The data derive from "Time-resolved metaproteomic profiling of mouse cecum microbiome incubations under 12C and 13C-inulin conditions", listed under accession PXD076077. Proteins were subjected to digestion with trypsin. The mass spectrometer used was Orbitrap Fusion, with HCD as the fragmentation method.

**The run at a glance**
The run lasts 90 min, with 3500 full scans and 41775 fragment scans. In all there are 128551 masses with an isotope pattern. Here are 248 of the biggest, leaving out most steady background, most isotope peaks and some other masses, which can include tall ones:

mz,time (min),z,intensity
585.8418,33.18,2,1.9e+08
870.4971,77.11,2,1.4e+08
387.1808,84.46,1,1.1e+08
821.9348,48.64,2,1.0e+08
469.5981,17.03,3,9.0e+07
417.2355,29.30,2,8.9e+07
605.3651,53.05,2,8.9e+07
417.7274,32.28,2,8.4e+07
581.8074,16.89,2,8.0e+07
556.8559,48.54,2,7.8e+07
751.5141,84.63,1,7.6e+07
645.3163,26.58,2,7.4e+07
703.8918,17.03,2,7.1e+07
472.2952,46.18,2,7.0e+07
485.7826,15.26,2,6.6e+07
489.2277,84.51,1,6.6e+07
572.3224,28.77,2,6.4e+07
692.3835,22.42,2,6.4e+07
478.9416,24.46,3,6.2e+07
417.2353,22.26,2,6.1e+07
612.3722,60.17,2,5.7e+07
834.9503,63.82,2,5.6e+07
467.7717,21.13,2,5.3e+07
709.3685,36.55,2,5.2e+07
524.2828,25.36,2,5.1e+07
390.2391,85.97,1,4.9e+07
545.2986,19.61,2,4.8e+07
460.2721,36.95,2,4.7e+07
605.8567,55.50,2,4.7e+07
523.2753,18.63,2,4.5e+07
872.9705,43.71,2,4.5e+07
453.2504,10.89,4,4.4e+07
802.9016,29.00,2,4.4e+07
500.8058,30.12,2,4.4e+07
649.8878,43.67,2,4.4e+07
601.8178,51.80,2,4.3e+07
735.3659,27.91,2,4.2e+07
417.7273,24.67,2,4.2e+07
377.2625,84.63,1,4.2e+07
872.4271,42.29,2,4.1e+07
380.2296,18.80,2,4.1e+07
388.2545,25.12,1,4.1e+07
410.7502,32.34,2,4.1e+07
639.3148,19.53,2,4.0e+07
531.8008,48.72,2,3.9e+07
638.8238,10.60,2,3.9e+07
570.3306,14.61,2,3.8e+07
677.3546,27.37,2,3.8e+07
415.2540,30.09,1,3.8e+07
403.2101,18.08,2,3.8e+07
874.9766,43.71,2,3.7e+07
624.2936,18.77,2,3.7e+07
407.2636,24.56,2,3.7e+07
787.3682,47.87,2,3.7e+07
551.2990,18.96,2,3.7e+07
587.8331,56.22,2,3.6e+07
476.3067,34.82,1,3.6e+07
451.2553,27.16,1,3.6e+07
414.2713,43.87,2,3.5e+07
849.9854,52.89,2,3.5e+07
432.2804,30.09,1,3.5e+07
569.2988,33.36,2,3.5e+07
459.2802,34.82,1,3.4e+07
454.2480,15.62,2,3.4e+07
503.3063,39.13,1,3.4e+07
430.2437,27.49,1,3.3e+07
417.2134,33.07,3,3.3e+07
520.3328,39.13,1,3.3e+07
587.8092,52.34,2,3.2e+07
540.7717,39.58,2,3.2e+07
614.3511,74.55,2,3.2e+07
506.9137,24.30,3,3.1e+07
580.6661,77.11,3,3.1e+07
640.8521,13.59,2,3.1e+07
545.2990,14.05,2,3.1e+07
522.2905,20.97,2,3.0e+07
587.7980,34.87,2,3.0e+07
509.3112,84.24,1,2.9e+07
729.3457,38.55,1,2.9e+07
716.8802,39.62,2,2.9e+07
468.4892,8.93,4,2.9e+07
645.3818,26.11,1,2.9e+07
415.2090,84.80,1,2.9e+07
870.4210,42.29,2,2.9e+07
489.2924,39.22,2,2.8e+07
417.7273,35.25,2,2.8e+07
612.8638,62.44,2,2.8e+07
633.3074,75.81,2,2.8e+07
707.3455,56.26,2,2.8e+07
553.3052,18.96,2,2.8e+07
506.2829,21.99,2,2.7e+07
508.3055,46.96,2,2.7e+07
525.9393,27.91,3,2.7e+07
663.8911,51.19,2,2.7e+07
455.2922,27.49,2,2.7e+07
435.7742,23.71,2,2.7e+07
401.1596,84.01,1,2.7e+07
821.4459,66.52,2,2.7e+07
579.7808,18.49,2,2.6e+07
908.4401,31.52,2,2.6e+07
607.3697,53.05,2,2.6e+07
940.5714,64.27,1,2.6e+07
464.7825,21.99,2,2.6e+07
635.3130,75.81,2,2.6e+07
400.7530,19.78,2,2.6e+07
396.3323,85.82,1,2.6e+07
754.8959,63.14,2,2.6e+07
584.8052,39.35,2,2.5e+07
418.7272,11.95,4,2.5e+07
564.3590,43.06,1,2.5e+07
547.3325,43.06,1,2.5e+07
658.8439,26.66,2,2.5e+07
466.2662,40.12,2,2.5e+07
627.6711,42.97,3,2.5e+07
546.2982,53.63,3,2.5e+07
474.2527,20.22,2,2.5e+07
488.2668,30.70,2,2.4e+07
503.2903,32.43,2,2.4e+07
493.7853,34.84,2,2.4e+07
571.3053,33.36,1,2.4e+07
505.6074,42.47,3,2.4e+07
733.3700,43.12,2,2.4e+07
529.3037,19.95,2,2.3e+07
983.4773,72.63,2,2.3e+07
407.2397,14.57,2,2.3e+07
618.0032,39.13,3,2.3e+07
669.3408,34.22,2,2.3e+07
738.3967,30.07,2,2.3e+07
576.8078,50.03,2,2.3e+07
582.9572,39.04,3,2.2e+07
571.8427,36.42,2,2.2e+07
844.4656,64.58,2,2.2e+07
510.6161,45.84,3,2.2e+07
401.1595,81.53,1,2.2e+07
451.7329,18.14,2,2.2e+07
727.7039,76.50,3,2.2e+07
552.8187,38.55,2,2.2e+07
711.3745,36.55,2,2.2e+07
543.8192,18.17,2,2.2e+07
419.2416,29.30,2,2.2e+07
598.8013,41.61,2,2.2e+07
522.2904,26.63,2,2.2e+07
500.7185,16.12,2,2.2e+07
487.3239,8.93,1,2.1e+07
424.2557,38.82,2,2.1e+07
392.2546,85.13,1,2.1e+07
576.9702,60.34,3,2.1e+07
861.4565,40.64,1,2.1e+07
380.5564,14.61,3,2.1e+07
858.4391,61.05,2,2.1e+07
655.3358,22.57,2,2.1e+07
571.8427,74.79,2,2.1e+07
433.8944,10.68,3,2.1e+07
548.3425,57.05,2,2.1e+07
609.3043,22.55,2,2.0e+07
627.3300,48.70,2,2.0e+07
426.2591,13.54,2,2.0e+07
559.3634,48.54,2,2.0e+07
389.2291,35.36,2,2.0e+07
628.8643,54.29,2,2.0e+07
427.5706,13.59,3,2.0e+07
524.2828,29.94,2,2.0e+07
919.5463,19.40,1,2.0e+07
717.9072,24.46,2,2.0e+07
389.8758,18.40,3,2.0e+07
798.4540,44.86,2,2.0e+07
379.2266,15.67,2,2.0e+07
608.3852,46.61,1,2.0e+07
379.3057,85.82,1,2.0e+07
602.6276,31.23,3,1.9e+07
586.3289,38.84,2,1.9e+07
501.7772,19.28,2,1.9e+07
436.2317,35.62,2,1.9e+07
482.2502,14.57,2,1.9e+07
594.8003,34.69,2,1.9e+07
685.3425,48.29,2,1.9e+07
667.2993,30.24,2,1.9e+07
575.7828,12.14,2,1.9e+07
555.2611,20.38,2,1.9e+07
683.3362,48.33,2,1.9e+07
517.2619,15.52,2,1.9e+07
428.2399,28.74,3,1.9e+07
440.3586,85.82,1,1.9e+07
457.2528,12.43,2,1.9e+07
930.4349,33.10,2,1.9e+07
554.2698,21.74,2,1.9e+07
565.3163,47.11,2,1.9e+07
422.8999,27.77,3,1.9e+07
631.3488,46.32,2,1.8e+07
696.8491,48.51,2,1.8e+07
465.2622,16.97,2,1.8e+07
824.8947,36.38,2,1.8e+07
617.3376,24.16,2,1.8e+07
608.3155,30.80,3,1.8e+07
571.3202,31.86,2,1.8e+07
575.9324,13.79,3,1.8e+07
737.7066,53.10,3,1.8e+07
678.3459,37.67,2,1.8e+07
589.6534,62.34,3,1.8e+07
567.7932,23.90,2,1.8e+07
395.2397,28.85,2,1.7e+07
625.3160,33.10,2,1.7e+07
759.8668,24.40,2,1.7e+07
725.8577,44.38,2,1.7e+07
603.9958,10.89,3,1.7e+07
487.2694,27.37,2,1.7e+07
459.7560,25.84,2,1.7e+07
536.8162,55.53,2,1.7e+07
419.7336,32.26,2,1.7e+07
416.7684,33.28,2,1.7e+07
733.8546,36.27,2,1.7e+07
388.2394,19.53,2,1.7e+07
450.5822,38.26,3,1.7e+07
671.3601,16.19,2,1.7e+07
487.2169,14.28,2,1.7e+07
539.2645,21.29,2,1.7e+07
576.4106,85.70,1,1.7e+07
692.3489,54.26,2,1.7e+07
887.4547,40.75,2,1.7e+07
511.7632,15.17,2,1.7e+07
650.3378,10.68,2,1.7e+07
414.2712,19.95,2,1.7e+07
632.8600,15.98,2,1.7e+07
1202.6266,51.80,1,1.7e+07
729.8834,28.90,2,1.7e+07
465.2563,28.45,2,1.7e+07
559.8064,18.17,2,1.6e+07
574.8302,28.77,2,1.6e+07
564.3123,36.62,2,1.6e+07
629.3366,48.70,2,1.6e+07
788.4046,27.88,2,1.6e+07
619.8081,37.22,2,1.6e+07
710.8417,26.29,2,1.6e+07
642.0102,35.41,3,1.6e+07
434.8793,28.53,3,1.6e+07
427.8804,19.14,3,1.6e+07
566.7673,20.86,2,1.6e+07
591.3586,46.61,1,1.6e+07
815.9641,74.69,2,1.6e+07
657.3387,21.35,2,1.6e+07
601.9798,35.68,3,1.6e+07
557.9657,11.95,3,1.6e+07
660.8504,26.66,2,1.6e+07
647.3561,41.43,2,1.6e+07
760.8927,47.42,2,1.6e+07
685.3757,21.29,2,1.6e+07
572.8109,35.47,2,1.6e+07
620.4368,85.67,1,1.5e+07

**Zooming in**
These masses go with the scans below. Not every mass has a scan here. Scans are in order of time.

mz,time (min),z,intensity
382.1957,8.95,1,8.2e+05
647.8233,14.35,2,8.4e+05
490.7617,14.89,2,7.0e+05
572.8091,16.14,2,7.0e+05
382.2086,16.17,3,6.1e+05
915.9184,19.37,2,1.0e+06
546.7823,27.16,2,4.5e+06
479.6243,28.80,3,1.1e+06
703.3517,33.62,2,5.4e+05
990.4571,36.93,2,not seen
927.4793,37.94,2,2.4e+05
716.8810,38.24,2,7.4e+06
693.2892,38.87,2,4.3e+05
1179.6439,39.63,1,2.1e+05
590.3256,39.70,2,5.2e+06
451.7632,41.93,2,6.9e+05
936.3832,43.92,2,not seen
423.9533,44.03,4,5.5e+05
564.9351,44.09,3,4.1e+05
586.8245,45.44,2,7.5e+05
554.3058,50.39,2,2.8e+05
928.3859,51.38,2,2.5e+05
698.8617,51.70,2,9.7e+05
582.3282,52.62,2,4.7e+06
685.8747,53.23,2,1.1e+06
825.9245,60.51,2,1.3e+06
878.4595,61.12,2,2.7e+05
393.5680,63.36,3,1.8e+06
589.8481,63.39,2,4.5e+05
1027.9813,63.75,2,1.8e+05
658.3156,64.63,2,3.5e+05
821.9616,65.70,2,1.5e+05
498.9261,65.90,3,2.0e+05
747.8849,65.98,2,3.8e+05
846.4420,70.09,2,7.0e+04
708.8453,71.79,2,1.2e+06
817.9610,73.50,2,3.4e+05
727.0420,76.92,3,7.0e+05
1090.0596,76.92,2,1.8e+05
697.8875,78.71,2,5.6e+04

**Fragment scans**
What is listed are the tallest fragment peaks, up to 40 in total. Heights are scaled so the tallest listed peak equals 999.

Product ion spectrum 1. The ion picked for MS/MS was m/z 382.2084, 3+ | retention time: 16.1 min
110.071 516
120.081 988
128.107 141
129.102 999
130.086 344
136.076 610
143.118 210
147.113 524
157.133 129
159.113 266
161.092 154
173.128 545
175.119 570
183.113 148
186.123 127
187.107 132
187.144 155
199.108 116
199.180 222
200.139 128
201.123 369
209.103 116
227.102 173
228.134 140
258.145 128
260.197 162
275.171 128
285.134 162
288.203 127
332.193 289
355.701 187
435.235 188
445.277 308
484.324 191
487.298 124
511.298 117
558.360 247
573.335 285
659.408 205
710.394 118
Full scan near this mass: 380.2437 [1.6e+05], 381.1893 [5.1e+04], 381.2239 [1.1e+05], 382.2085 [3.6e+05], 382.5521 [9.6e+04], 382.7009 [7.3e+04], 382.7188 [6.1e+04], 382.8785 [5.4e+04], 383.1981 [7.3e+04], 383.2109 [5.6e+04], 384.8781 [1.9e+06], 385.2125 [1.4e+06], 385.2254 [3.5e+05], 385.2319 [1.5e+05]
Fragment assignments: y1 = 147.113, y2 = 275.171, y5 = 573.335, y6 = 710.394, y6 2+ = 355.701, y1-H2O = 129.102, y1-NH3 = 130.086, y2-NH3 = 258.145, a2 = 161.092, imm H = 110.071, imm F = 120.081
Potential peptides:
- TSVFHALNQK - 90%

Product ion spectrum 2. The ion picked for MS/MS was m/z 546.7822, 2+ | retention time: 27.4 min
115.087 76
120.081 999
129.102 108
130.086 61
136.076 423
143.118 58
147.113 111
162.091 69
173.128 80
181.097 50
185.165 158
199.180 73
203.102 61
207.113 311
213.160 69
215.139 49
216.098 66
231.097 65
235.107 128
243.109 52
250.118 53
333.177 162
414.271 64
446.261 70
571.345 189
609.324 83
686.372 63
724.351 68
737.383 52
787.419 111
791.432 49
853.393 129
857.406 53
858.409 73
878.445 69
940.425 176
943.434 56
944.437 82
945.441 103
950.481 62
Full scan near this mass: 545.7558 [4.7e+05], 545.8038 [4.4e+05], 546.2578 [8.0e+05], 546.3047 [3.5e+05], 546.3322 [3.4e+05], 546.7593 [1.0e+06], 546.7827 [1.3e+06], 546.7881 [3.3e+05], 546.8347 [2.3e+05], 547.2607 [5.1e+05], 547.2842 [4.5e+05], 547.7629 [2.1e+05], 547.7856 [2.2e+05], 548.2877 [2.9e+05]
Fragment assignments: y1 = 147.113, y5 = 571.345, y6 = 686.372, y7 = 787.419, y8 = 950.481, y1-H2O = 129.102, y1-NH3 = 130.086, a2 = 115.087, imm Y = 136.076
Potential peptides:
- AAYTDPDVLK - 99%

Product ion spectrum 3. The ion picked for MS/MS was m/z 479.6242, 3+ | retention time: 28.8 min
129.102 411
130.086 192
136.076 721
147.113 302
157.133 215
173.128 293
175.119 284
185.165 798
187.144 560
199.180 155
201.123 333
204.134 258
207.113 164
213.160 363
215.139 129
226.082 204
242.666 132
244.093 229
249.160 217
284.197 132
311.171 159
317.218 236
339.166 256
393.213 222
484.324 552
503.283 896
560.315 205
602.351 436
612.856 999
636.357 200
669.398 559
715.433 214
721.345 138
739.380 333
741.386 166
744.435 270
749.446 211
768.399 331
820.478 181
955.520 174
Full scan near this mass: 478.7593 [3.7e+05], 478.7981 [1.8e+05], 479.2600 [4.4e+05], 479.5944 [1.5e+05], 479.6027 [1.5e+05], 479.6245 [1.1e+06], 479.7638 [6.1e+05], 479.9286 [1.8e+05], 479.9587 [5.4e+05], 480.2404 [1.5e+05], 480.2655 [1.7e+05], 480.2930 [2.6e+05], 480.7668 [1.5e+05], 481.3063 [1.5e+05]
Fragment assignments: y1 = 175.119, y4 = 484.324, y4 2+ = 242.666, y9 = 955.520, y11 2+ = 612.856, y12 2+ = 669.398, b2 = 213.160, a2 = 185.165
Potential peptides:
- VLIRPSGTEPLVR - 90%

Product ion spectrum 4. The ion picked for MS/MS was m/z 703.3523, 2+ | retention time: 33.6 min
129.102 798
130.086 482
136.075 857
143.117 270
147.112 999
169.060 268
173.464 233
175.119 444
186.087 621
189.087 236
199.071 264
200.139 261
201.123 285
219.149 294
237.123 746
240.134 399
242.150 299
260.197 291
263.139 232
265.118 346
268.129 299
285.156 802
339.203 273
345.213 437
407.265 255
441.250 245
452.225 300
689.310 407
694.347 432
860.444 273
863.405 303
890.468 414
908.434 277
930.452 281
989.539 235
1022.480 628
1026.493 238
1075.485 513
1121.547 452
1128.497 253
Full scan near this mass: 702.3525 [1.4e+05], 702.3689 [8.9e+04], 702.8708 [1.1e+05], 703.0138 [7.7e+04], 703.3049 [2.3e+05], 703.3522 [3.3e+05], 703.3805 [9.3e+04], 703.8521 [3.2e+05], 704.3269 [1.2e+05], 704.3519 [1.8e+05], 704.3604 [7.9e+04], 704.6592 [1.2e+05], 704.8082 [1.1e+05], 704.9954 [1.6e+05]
Fragment assignments: y1 = 147.112, y2 = 260.197, y3 = 407.265, y7 = 908.434, y8 = 1022.480, y9 = 1121.547, b2 = 186.087, b3 = 285.156, y1-H2O = 129.102, y1-NH3 = 130.086, b2-NH3 = 169.060, b3-NH3 = 268.129, b10-H2O = 1128.497, prec-H2O 2+ = 694.347
Potential peptides:
- QGVVNNEEEFIK - 99%

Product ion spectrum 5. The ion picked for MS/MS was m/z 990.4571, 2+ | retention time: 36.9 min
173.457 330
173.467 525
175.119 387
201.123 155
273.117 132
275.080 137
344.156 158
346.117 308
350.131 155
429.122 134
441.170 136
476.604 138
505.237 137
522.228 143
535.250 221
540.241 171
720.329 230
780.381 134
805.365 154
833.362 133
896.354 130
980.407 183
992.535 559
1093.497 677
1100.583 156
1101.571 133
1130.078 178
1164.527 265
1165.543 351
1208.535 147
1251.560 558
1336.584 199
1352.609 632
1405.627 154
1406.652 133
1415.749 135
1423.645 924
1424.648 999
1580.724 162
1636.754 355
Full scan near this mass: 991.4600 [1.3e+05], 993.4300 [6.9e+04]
Fragment assignments: y1 = 175.119, y4 = 505.237, y6 = 720.329, y8 = 980.407, y9 = 1093.497, y10 = 1164.527, y11 = 1251.560, y12 = 1352.609, y13 = 1423.645, y16 = 1636.754, b3 = 273.117, b4 = 344.156, y7-H2O = 833.362, y13-H2O = 1405.627, b6-NH3 = 441.170, b7-NH3 = 540.241, y13 13C = 1424.648
Potential peptides:
- ASNAGGVATSALEMSQNSER - 99%

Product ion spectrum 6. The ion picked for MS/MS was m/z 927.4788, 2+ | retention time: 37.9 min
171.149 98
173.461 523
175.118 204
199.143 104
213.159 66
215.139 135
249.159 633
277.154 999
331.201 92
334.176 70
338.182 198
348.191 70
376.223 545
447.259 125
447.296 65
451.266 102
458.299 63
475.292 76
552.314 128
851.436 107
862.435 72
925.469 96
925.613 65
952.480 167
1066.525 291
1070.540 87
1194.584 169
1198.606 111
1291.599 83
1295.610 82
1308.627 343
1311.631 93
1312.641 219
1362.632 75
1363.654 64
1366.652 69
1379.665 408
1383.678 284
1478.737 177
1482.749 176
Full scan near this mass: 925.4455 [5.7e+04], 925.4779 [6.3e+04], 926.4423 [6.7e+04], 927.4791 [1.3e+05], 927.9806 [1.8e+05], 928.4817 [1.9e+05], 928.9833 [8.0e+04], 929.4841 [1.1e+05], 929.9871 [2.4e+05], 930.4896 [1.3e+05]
Fragment assignments: y1 = 175.118, y2 = 338.182, y3 = 451.266, y4 = 552.314, y7 = 851.436, y8 = 952.480, y9 = 1066.525, y10 = 1194.584, y11 = 1308.627, y12 = 1379.665, y13 = 1478.737, b2 = 277.154, b3 = 376.223, b4 = 475.292, y11-NH3 = 1291.599, y12-NH3 = 1362.632, a2 = 249.159, a4 = 447.296, int(VV-CO) = 171.149, int(VV) = 199.143, int(LV) = 213.159, int(TL) = 215.139
Potential peptides:
- YLVVANQNTNNATLYR - 99%

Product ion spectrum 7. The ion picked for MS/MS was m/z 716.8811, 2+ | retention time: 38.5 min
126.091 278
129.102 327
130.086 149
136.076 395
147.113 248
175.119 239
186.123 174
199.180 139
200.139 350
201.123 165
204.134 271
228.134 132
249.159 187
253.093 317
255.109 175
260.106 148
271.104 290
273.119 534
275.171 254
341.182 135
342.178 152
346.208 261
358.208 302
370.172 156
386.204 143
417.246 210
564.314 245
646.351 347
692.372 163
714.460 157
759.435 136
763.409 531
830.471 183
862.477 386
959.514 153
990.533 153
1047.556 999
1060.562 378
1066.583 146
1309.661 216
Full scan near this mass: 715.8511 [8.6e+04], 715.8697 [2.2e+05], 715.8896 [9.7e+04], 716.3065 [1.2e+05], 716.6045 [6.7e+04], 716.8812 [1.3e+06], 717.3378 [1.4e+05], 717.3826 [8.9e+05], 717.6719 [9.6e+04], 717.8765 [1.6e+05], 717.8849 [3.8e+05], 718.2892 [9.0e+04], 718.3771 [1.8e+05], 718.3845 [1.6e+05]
Fragment assignments: y1 = 147.113, y2 = 204.134, y3 = 275.171, y4 = 346.208, y5 = 417.246, y6 = 564.314, y7 = 692.372, y8 = 763.409, y9 = 862.477, y10 = 990.533, y11 = 1047.556, b3 = 273.119, b4 = 386.204, y1-H2O = 129.102, y1-NH3 = 130.086, y2-H2O = 186.123, b3-H2O = 255.109, a4 = 358.208, int(NL-CO) = 200.139, int(NL) = 228.134
Potential peptides:
- ASNLGQVAQFAAAGK - 50%
- ASNIGQVAQFAAAGK - 50%
The sequence fits with Ile and with Leu.

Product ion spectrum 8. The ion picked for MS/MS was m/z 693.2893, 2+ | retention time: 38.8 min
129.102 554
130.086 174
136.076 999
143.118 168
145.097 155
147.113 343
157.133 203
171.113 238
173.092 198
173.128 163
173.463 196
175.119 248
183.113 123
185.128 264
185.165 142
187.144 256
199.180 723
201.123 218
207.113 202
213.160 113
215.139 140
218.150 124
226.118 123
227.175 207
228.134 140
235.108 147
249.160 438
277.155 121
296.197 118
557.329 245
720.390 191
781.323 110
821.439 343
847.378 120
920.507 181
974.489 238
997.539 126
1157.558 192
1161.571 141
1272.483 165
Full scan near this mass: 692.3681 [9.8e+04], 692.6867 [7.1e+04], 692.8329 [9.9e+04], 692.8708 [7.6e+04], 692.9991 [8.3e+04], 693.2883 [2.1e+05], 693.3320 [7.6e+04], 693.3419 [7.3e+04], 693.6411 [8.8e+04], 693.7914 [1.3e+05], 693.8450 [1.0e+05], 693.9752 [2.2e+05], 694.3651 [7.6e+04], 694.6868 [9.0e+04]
Fragment assignments: y1 = 147.113, y6 = 781.323, y11 = 1272.483, b2 = 171.113, b3 = 228.134, y1-H2O = 129.102, y1-NH3 = 130.086, a2 = 143.118
Potential peptides:
- LGGDDFDEC(cam)VMK - 90%

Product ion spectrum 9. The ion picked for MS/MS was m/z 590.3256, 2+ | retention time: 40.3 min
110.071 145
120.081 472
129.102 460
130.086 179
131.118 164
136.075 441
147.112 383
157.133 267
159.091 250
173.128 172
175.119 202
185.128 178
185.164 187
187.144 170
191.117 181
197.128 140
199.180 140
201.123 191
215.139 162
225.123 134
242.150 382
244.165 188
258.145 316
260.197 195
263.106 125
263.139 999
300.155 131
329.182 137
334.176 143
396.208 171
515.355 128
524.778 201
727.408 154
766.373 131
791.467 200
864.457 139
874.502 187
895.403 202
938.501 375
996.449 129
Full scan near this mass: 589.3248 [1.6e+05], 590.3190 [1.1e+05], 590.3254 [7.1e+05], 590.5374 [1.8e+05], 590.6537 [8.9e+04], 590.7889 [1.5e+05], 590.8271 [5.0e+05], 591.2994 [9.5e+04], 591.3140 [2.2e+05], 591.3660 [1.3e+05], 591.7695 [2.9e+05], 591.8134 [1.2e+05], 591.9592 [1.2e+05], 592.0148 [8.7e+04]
Fragment assignments: y1 = 147.112, y2 = 260.197, y5 = 515.355, y7 = 791.467, y8 = 938.501, b2 = 242.150, y1-H2O = 129.102, y1-NH3 = 130.086, y8-CH4SO = 874.502, y9-H2O 2+ = 524.778, b2-NH3 = 225.123, imm F = 120.081
Potential peptides:
- IQM(ox)FEGVVIK - 99%

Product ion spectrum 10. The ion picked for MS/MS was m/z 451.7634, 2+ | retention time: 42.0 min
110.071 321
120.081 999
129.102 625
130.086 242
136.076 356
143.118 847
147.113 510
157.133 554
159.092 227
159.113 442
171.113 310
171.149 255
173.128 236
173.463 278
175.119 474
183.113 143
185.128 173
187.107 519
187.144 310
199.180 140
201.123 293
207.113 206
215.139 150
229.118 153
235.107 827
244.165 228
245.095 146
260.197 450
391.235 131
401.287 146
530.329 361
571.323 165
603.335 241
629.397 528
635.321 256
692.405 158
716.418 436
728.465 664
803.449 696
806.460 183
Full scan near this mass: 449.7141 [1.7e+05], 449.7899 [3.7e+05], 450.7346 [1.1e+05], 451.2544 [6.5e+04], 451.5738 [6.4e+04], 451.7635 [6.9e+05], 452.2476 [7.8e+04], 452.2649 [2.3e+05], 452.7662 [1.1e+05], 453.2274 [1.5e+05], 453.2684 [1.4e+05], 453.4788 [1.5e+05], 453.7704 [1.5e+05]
Fragment assignments: y1 = 147.113, y2 = 260.197, y5 = 603.335, y6 = 716.418, y7 = 803.449, b2 = 187.107, y1-H2O = 129.102, y1-NH3 = 130.086, a2 = 159.113
Potential peptides:
- VSLDEVLK - 90%

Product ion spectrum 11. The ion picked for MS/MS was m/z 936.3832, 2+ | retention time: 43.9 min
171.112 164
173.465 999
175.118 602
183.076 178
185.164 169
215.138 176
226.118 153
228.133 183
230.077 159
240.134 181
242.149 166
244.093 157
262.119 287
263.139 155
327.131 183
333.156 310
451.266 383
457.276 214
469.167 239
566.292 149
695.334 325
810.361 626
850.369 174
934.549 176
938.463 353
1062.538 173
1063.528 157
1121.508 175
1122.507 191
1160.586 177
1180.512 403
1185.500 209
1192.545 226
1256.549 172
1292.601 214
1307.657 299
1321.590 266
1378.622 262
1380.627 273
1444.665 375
Fragment assignments: y1 = 175.118, y3 = 451.266, y4 = 566.292, y5 = 695.334, y6 = 810.361, y9 = 1185.500, y10 = 1256.549, y9-CH4SO = 1121.508, y10-CH4SO = 1192.545, y11-CH4SO = 1321.590, b2-H2O = 183.076, b5-H2O = 469.167, y9-CH4SO 13C = 1122.507
Potential peptides:
- EAGNDEADM(ox)IDEDYLR - 65%
- EAGNDEADM(ox)IDEDYIR - 25%
The sequence fits with Ile and with Leu.

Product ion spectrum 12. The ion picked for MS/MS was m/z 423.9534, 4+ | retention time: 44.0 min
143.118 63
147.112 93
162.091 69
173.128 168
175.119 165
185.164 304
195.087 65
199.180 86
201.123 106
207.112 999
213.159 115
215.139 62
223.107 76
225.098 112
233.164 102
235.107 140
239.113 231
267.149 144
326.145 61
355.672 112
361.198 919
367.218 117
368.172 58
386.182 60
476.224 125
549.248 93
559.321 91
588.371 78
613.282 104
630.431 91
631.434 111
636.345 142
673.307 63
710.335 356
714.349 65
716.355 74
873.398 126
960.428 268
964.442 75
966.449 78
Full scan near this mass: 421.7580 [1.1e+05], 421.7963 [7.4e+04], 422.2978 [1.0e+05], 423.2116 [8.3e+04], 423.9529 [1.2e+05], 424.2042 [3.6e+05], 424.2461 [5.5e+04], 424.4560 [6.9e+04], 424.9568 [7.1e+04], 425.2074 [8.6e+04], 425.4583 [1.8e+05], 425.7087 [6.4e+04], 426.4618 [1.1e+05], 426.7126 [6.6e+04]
Fragment assignments: y1 = 175.119, y2 = 361.198, y3 = 476.224, y4 = 613.282, y5 = 710.335, y5 2+ = 355.672, y6 = 873.398, y7 = 960.428, y8 2+ = 549.248, y10 2+ = 673.307, b2 = 201.123, a2 = 173.128, int(SF-CO) = 207.112, int(HS) = 225.098, int(SF) = 235.107, int(TH) = 239.113, int(THS) = 326.145, int(FTH-H2O) = 368.172, int(FTH) = 386.182
Potential peptides:
- LSFFTHSYPHDWR - 99%

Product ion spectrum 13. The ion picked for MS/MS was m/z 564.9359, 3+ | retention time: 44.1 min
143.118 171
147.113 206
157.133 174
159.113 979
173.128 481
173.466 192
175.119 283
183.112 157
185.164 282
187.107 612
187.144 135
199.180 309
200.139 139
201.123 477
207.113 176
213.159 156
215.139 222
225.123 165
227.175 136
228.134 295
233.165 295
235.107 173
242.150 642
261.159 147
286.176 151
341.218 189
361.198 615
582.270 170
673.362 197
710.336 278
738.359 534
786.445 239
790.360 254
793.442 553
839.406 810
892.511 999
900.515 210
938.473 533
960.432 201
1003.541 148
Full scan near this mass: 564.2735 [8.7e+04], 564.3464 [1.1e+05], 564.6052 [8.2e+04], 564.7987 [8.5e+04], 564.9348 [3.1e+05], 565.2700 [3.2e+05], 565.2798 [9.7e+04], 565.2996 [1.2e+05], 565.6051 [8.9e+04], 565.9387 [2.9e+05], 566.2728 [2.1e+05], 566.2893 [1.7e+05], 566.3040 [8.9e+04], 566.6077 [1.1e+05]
Same neutral mass as scan 12, at another charge and at about the same time. Shared peaks include scan 12's b2, y1, y2, y5 and y7.
Fragment assignments: y1 = 175.119, y2 = 361.198, y5 = 710.336, y7 = 960.432, y12 2+ = 790.360, b2 = 201.123, b2-H2O = 183.112, a2 = 173.128
Potential peptides:
- LSFFTHSYPHDWR - 99%

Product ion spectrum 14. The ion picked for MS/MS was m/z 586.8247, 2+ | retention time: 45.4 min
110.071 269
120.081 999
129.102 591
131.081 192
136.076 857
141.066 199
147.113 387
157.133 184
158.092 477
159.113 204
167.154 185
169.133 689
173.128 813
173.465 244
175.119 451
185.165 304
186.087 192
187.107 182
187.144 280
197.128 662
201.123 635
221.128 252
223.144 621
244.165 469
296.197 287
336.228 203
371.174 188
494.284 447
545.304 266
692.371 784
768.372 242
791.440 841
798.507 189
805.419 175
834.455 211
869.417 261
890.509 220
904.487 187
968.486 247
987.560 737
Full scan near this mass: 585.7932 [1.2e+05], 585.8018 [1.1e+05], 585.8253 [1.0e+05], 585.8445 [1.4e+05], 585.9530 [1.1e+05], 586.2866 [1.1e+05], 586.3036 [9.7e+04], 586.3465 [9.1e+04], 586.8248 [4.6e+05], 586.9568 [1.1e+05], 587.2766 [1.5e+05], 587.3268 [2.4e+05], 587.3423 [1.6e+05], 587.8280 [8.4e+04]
Fragment assignments: y1 = 175.119, y5 = 545.304, y6 = 692.371, y7 = 791.440, y8 = 890.509, y9 = 987.560, y9 2+ = 494.284, b2 = 186.087, a2 = 158.092, int(PVV) = 296.197, imm F = 120.081
Potential peptides:
- NAPVVFALEGR - 99%

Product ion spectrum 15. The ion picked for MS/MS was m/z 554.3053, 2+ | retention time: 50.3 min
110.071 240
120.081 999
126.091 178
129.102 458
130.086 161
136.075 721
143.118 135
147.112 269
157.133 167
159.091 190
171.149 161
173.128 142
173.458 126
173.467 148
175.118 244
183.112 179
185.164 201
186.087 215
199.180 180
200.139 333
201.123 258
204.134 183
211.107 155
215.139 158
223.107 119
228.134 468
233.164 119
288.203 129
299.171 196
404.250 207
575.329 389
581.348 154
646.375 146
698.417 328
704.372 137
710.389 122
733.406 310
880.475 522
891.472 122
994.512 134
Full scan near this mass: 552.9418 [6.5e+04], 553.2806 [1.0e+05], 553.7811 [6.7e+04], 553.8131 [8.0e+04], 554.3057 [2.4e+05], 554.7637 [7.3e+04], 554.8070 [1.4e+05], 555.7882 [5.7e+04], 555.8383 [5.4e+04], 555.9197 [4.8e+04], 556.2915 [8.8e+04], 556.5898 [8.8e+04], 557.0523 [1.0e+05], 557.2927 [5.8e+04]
Fragment assignments: y1 = 147.112, y2 = 204.134, y4 = 404.250, y6 = 646.375, y7 = 733.406, y8 = 880.475, y9 = 994.512, b2 = 228.134, y1-H2O = 129.102, y1-NH3 = 130.086, b2-NH3 = 211.107, a2 = 200.139, int(IS-CO) = 173.128, int(IS-H2O) = 183.112, int(IS) = 201.123, imm F = 120.081
Potential peptides:
- LNFSEISLGK - 99%

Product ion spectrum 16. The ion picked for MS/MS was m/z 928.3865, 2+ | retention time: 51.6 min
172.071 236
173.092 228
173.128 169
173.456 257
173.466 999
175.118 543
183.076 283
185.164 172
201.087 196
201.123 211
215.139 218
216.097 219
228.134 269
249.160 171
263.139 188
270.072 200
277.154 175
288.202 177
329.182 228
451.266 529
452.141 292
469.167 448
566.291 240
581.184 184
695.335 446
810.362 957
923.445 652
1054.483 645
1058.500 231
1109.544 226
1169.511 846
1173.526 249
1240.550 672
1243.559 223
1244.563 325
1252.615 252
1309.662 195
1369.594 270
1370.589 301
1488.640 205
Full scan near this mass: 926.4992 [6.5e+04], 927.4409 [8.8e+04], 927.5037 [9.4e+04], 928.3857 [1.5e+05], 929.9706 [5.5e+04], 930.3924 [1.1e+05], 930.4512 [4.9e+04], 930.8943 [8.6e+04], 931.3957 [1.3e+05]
Fragment assignments: y1 = 175.118, y2 = 288.202, y3 = 451.266, y4 = 566.291, y5 = 695.335, y6 = 810.362, y7 = 923.445, y8 = 1054.483, y9 = 1169.511, y10 = 1240.550, y11 = 1369.594, b2 = 201.087, b2-H2O = 183.076, b5-H2O = 469.167, a2 = 173.092, int(GN) = 172.071, int(YL-CO) = 249.160, int(YL) = 277.154, y11 13C = 1370.589
Potential peptides:
- EAGNDEADMIDEDYLR - 70%
- EAGNDEADMIDEDYIR - 25%
The sequence fits with Ile and with Leu.

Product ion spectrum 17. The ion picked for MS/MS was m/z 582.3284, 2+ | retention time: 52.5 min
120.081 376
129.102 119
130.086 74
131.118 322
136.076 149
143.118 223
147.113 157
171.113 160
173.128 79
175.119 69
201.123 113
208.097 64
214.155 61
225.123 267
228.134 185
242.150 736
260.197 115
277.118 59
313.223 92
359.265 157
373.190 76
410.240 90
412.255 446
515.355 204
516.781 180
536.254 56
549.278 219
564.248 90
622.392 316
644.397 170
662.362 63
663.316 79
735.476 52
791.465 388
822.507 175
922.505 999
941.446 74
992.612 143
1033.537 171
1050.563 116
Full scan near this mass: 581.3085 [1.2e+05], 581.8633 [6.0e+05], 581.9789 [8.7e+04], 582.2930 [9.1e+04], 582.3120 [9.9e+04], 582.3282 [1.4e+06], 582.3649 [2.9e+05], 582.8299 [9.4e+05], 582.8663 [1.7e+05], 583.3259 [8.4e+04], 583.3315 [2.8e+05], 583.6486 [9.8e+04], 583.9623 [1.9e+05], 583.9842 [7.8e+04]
Compared with scan 9, this peptide measures about 15.99 Da lighter. The peaks in common include that scan's b2, y1, y2, y5 and y7. Shifted by that mass: scan 9's y8 to 922.505.
Fragment assignments: y1 = 147.113, y2 = 260.197, y3 = 359.265, y5 = 515.355, y6 = 644.397, y7 = 791.465, y8 = 922.505, y9 = 1050.563, b2 = 242.150, b3 = 373.190, y1-H2O = 129.102, y1-NH3 = 130.086, y9-NH3 = 1033.537, y9-H2O 2+ = 516.781, b2-NH3 = 225.123, a2 = 214.155, int(FE) = 277.118, imm F = 120.081
Potential peptides:
- IQMFEGVVIK - 99%

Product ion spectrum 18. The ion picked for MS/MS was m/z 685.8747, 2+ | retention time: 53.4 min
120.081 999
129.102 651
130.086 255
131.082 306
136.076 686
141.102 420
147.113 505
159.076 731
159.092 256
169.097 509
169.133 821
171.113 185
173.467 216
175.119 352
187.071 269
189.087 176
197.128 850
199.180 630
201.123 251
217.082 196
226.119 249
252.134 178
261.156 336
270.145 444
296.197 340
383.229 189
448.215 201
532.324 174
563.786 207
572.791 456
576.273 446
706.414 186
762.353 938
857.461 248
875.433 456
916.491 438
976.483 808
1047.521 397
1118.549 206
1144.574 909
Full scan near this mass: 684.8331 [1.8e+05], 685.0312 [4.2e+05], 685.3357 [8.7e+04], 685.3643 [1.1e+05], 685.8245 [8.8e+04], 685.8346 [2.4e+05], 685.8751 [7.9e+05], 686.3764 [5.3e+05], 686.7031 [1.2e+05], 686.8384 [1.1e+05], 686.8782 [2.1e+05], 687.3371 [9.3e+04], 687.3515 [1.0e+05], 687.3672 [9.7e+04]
Fragment assignments: y1 = 175.119, y4 = 448.215, y5 = 576.273, y6 = 762.353, y7 = 875.433, y8 = 976.483, y9 = 1047.521, y10 = 1144.574, y10 2+ = 572.791, y10-H2O 2+ = 563.786, a2 = 199.180, int(PAT-H2O) = 252.134, int(PAT) = 270.145, int(LPAT) = 383.229, imm W = 159.092
Potential peptides:
- LLPATLWQESGR - 99%

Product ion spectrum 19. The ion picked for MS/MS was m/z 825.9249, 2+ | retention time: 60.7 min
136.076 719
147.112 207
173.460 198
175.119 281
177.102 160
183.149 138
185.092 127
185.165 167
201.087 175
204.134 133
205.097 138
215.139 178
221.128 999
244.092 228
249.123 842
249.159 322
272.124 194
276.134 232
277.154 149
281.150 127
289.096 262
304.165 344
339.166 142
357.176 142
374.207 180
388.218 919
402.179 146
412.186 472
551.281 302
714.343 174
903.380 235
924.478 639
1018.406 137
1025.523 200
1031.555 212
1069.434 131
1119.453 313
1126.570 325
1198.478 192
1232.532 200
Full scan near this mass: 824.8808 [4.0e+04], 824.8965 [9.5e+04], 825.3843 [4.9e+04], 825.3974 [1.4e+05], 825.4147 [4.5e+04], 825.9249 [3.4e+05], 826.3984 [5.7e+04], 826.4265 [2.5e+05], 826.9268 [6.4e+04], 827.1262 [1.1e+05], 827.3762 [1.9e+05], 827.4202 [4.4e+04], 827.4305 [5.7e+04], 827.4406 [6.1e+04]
Fragment assignments: y1 = 147.112, y2 = 204.134, y4 = 388.218, y5 = 551.281, y6 = 714.343, y8 = 924.478, y9 = 1025.523, y10 = 1126.570, b2 = 249.123, b3 = 412.186, a2 = 221.128, int(PS) = 185.092, int(IT) = 215.139, int(YI-CO) = 249.159, int(YI) = 277.154, int(PIY) = 374.207, imm Y = 136.076
Potential peptides:
- TFYITTPIYYPSGK - 99%

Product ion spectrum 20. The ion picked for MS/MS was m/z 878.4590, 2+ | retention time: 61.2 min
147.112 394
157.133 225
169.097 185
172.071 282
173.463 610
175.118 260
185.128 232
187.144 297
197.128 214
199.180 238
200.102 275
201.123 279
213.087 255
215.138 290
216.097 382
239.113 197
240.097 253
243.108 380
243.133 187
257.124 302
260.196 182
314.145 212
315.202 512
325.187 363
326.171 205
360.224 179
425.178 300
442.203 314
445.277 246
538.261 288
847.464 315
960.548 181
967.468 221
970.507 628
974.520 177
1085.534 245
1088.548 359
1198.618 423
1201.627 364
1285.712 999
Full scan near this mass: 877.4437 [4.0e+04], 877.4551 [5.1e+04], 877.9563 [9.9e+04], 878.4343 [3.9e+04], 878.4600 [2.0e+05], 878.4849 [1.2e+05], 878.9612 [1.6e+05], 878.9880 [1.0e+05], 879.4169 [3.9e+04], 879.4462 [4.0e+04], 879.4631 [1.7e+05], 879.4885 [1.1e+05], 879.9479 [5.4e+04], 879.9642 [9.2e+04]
Fragment assignments: y1 = 147.112, y2 = 260.196, y4 = 445.277, y9 = 970.507, y10 = 1085.534, y11 = 1198.618, b2 = 172.071, b3 = 243.108, b5 = 442.203, b5-NH3 = 425.178, b6-NH3 = 538.261, int(NAA) = 257.124, int(NAQ) = 314.145
Potential peptides:
- GNAQAILDGPWNAANIK selected as M+3 - 95%

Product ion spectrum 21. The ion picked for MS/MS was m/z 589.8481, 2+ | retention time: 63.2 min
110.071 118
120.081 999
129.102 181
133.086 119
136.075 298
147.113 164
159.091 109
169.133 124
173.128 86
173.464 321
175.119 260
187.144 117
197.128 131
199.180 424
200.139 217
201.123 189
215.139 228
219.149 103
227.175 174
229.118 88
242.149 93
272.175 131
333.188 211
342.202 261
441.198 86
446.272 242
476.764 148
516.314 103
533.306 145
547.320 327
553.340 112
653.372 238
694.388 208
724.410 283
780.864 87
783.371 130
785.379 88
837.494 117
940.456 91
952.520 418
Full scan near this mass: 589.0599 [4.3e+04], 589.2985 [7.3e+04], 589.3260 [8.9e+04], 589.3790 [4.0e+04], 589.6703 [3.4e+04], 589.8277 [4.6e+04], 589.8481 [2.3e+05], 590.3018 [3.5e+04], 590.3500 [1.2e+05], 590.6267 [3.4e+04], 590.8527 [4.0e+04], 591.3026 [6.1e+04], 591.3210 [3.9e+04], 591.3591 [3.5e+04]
Fragment assignments: y1 = 175.119, y4 = 516.314, y5 = 653.372, y6 = 724.410, y7 = 837.494, y8 = 952.520, y8 2+ = 476.764, y9 2+ = 533.306, b2 = 227.175, b3 = 342.202, a2 = 199.180, imm H = 110.071
Potential peptides:
- ILDIAHLLDR - 99%

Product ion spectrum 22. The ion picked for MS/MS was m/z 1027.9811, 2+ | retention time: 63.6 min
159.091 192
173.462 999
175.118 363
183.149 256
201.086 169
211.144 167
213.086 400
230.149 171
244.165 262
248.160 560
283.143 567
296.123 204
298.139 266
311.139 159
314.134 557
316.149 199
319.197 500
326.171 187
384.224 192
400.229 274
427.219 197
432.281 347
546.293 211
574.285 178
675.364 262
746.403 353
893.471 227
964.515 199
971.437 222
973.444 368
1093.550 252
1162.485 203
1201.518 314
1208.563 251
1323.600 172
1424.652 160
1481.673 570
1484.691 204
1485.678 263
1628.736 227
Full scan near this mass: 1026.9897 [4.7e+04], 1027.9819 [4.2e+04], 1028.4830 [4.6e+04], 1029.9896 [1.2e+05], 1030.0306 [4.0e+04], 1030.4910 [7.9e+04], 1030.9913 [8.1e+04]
Fragment assignments: y2 = 248.160, y3 = 319.197, y4 = 432.281, y6 = 675.364, y7 = 746.403, y8 = 893.471, y9 = 964.515, y10 = 1093.550, y12 = 1323.600, y13 = 1424.652, y14 = 1481.673, y15 = 1628.736, y18 2+ = 971.437, b2 = 211.144, b3 = 326.171, b4 = 427.219, b5 = 574.285, b11 = 1162.485, y2-H2O = 230.149, a2 = 183.149, a5 = 546.293, int(EA) = 201.086, int(PD) = 213.086, int(PDT-H2O) = 296.123, int(PDT) = 314.134
Potential peptides:
- IPDTFGTDDEAFANELATK - 99%

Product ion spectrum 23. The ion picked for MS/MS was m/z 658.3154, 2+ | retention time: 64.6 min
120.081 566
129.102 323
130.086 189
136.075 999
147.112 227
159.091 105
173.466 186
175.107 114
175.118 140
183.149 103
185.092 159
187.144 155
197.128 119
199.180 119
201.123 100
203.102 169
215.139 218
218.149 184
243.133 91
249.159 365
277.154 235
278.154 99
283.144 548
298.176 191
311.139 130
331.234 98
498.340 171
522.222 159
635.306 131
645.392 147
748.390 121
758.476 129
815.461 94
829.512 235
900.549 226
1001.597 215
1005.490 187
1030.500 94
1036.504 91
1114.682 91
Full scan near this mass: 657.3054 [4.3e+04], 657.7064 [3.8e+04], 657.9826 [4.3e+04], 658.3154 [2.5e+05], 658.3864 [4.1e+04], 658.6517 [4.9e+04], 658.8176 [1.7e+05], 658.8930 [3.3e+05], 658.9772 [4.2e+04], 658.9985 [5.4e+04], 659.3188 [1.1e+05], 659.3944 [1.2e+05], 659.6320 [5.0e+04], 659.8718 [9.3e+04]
Fragment assignments: y1 = 147.112, y2 = 278.154, y4 = 522.222, y5 = 635.306, y6 = 748.390, y8 = 1005.490, b2 = 311.139, y1-H2O = 129.102, y1-NH3 = 130.086, a2 = 283.144, imm F = 120.081, imm Y = 136.075
Potential peptides:
- YFEQLIDEMK - 99%

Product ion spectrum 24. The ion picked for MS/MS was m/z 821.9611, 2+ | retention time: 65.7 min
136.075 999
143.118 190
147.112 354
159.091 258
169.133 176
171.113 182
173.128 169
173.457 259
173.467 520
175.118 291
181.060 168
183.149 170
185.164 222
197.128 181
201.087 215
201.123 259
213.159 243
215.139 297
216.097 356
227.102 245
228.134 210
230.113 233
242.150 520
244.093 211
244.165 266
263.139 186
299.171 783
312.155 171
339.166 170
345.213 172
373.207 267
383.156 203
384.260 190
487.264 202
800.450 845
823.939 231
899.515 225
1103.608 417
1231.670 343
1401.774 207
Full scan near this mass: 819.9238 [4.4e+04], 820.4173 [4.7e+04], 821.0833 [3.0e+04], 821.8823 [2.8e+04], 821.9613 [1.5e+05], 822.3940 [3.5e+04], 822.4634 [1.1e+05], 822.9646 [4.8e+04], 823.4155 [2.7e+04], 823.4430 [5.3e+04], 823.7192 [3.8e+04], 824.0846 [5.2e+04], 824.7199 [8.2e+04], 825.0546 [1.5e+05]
Fragment assignments: y1 = 147.112, y7 = 800.450, y8 = 899.515, y10 = 1103.608, y12 = 1231.670, y14 = 1401.774, b2 = 242.150, b3 = 299.171, int(GIG) = 228.134
Potential peptides:
- IQGIGAGFVPEVLNTK - 90%

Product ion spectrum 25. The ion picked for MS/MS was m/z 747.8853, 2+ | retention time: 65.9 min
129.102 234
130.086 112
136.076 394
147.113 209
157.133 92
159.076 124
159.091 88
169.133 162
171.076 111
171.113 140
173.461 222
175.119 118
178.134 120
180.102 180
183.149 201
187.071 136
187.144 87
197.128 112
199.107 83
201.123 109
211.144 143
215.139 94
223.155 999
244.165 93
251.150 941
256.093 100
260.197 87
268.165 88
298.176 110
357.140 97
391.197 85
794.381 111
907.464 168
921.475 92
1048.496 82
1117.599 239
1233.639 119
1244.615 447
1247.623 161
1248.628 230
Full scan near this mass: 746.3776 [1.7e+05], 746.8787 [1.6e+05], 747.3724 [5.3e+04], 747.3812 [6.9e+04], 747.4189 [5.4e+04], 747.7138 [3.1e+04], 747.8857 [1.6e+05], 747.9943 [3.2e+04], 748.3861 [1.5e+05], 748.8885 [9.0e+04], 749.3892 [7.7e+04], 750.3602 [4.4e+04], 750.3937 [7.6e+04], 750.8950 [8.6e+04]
Fragment assignments: y1 = 147.113, y8 = 1048.496, y10 = 1244.615, b2 = 251.150, y1-H2O = 129.102, y1-NH3 = 130.086, a2 = 223.155, int(PV-CO) = 169.133, int(LP-CO) = 183.149, int(TI-CO) = 187.144, int(PV) = 197.128, int(VT) = 201.123, int(LP) = 211.144, int(TI) = 215.139, int(PVT) = 298.176, imm Y = 136.076
Potential peptides:
- HLPVTIFDDFYK - 90%

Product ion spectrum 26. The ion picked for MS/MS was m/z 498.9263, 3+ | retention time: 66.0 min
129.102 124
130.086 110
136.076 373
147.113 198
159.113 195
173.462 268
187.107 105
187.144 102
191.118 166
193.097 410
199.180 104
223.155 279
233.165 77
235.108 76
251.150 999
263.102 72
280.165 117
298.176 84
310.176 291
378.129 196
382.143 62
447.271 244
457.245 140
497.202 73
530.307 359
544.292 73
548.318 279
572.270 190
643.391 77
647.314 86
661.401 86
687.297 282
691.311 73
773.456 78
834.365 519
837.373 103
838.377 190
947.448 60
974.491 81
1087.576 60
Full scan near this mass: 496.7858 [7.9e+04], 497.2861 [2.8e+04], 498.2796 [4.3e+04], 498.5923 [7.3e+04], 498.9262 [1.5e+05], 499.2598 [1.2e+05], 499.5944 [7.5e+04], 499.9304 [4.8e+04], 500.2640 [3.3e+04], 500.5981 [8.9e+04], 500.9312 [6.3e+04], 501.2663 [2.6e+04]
Fragment assignments: y1 = 147.113, y2 = 310.176, y3 = 457.245, y4 = 572.270, y5 = 687.297, y6 = 834.365, y7 = 947.448, b2 = 251.150, b4 = 447.271, b5 = 548.318, b6 = 661.401, y1-H2O = 129.102, y1-NH3 = 130.086, b5-H2O = 530.307, b6-H2O = 643.391, a2 = 223.155, int(FD-CO) = 235.108, int(FD) = 263.102, int(PVT-H2O) = 280.165, int(PVT) = 298.176, int(FDD) = 378.129, imm Y = 136.076
Potential peptides:
- HLPVTIFDDFYK - 99%

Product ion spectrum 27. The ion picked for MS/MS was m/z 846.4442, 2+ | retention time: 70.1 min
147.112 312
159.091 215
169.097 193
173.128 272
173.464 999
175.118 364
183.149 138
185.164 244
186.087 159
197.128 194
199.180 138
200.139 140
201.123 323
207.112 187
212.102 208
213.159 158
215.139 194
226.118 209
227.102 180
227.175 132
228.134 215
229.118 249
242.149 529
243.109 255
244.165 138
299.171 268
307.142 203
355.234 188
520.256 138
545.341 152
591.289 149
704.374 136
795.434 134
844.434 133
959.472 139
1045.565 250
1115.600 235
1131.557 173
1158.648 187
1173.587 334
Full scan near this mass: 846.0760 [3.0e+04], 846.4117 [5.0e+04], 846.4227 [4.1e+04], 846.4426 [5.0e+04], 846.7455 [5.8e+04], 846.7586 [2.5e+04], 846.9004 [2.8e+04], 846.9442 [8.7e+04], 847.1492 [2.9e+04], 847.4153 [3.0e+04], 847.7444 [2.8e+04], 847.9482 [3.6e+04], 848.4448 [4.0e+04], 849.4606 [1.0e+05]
Fragment assignments: y1 = 147.112, y2 = 307.142, y4 = 520.256, y5 = 591.289, y6 = 704.374, y9 = 1045.565, y10 = 1158.648, b3 = 243.109
Potential peptides:
- AGNYQIDLLLANVC(cam)K - 99%

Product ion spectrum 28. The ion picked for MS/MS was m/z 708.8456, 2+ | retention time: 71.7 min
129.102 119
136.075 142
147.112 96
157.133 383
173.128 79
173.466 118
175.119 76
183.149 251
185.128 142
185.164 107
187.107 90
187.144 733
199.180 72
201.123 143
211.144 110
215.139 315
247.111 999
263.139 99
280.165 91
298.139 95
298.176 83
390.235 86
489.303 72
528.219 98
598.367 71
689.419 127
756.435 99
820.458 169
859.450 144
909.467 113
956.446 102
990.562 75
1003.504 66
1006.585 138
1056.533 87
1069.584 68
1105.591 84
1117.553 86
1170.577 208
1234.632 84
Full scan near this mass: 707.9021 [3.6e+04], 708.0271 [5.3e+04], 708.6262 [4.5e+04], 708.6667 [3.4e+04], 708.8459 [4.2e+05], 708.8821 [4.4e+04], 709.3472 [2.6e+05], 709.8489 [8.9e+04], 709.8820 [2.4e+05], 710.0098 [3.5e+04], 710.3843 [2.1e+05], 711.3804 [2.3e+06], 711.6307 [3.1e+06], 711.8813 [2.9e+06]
Fragment assignments: y2 = 247.111, b2 = 215.139, b8 = 909.467, b9 = 1056.533, b10 = 1170.577, a2 = 187.144, int(SL-CO) = 173.128, int(SL) = 201.123, int(HEFN) = 528.219
Potential peptides:
- TLIDSLHEFNPM - 65%

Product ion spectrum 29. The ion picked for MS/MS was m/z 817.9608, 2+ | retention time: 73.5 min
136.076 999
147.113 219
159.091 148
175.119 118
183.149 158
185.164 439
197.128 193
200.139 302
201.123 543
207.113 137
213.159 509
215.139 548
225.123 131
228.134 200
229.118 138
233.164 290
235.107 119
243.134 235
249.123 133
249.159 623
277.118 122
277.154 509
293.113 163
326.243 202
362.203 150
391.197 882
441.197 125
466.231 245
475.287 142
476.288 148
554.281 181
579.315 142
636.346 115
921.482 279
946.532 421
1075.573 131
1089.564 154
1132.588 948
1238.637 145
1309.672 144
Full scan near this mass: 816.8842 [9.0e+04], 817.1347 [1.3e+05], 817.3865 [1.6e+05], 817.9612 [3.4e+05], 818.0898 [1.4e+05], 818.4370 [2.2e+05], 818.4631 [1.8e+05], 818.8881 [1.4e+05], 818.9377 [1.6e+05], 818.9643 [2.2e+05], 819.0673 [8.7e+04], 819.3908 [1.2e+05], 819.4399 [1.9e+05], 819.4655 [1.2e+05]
Fragment assignments: y1 = 147.113, y4 = 362.203, y5 = 475.287, y9 = 946.532, y10 = 1075.573, y11 = 1238.637, y12 = 1309.672, b2 = 213.159, b3 = 326.243, a2 = 185.164, imm Y = 136.076, imm W = 159.091
Potential peptides:
- LVIAYEPIW(kyn)AIGTGK - 70%
- IVIAYEPIW(kyn)AIGTGK - 15%
The sequence fits with Ile and with Leu.

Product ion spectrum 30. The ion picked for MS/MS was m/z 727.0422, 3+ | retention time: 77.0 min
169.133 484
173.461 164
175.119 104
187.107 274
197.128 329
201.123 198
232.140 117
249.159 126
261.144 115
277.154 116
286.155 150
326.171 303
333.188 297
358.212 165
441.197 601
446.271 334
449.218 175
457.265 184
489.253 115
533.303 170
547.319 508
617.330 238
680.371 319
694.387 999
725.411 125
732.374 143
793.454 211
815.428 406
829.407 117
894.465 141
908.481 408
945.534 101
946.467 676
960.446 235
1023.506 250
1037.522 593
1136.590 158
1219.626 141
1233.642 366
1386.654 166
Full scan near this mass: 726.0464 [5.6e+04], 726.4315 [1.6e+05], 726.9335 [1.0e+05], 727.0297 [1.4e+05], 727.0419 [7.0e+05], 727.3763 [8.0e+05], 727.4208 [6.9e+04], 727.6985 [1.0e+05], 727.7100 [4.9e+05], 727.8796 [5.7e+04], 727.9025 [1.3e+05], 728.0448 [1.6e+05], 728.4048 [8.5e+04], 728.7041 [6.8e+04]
Fragment assignments: y1 = 175.119, y2 = 232.140, y3 = 333.188, y4 = 446.271, y5 = 533.303, y6 = 680.371, y8 = 894.465, y9 = 1023.506, y10 = 1136.590, y11 = 1233.642, y11 2+ = 617.330, b7 = 815.428, b8 = 946.467, b4-NH3 = 441.197, a2 = 187.107, int(SI) = 201.123, int(PFL) = 358.212, int(PFLM) = 489.253
Potential peptides:
- DVDKPFLMPIEDVFSITGR - 99%

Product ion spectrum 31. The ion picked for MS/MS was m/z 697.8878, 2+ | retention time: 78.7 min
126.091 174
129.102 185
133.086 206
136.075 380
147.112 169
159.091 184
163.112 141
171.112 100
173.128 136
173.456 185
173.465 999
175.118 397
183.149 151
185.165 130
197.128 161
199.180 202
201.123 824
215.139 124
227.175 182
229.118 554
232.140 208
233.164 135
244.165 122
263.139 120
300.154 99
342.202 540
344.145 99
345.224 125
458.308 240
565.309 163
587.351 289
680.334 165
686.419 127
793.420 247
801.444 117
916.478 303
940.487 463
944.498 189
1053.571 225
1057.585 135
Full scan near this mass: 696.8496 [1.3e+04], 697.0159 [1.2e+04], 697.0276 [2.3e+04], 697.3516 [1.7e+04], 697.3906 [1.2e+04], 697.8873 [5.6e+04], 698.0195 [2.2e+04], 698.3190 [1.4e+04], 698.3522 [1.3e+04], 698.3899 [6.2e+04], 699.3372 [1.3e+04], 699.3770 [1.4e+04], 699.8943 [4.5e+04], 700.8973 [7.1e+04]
Fragment assignments: -
Potential peptides: none found

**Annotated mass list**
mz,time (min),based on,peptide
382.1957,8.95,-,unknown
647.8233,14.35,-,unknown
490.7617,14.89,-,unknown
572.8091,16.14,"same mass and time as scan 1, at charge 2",TSVFHALNQK
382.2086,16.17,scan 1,TSVFHALNQK
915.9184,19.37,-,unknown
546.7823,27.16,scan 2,AAYTDPDVLK
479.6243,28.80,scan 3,VLIRPSGTEPLVR
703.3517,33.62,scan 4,QGVVNNEEEFIK
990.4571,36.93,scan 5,ASNAGGVATSALEMSQNSER
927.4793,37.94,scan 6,YLVVANQNTNNATLYR
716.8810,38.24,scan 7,ASNLGQVAQFAAAGK (I or L uncertain)
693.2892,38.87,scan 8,LGGDDFDEC(cam)VMK
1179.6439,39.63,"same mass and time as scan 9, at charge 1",IQM(ox)FEGVVIK
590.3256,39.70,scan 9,IQM(ox)FEGVVIK
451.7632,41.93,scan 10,VSLDEVLK
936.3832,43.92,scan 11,EAGNDEADM(ox)IDEDYLR (I or L uncertain)
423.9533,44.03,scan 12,LSFFTHSYPHDWR
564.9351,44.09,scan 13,LSFFTHSYPHDWR
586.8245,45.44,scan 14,NAPVVFALEGR
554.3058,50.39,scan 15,LNFSEISLGK
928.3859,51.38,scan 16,EAGNDEADMIDEDYLR (I or L uncertain)
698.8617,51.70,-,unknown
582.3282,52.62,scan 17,IQMFEGVVIK
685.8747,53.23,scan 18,LLPATLWQESGR
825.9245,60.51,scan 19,TFYITTPIYYPSGK
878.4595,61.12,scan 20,GNAQAILDGPWNAANIK selected as M+3
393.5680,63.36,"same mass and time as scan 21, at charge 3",ILDIAHLLDR
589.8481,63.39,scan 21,ILDIAHLLDR
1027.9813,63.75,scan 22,IPDTFGTDDEAFANELATK
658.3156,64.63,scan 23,YFEQLIDEMK
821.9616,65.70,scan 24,IQGIGAGFVPEVLNTK
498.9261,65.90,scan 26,HLPVTIFDDFYK
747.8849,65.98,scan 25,HLPVTIFDDFYK
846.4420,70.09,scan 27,AGNYQIDLLLANVC(cam)K
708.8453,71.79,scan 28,TLIDSLHEFNPM (uncertain)
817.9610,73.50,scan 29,LVIAYEPIW(kyn)AIGTGK (I or L uncertain)
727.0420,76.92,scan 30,DVDKPFLMPIEDVFSITGR
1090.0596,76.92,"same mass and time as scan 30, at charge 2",DVDKPFLMPIEDVFSITGR
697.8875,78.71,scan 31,unknown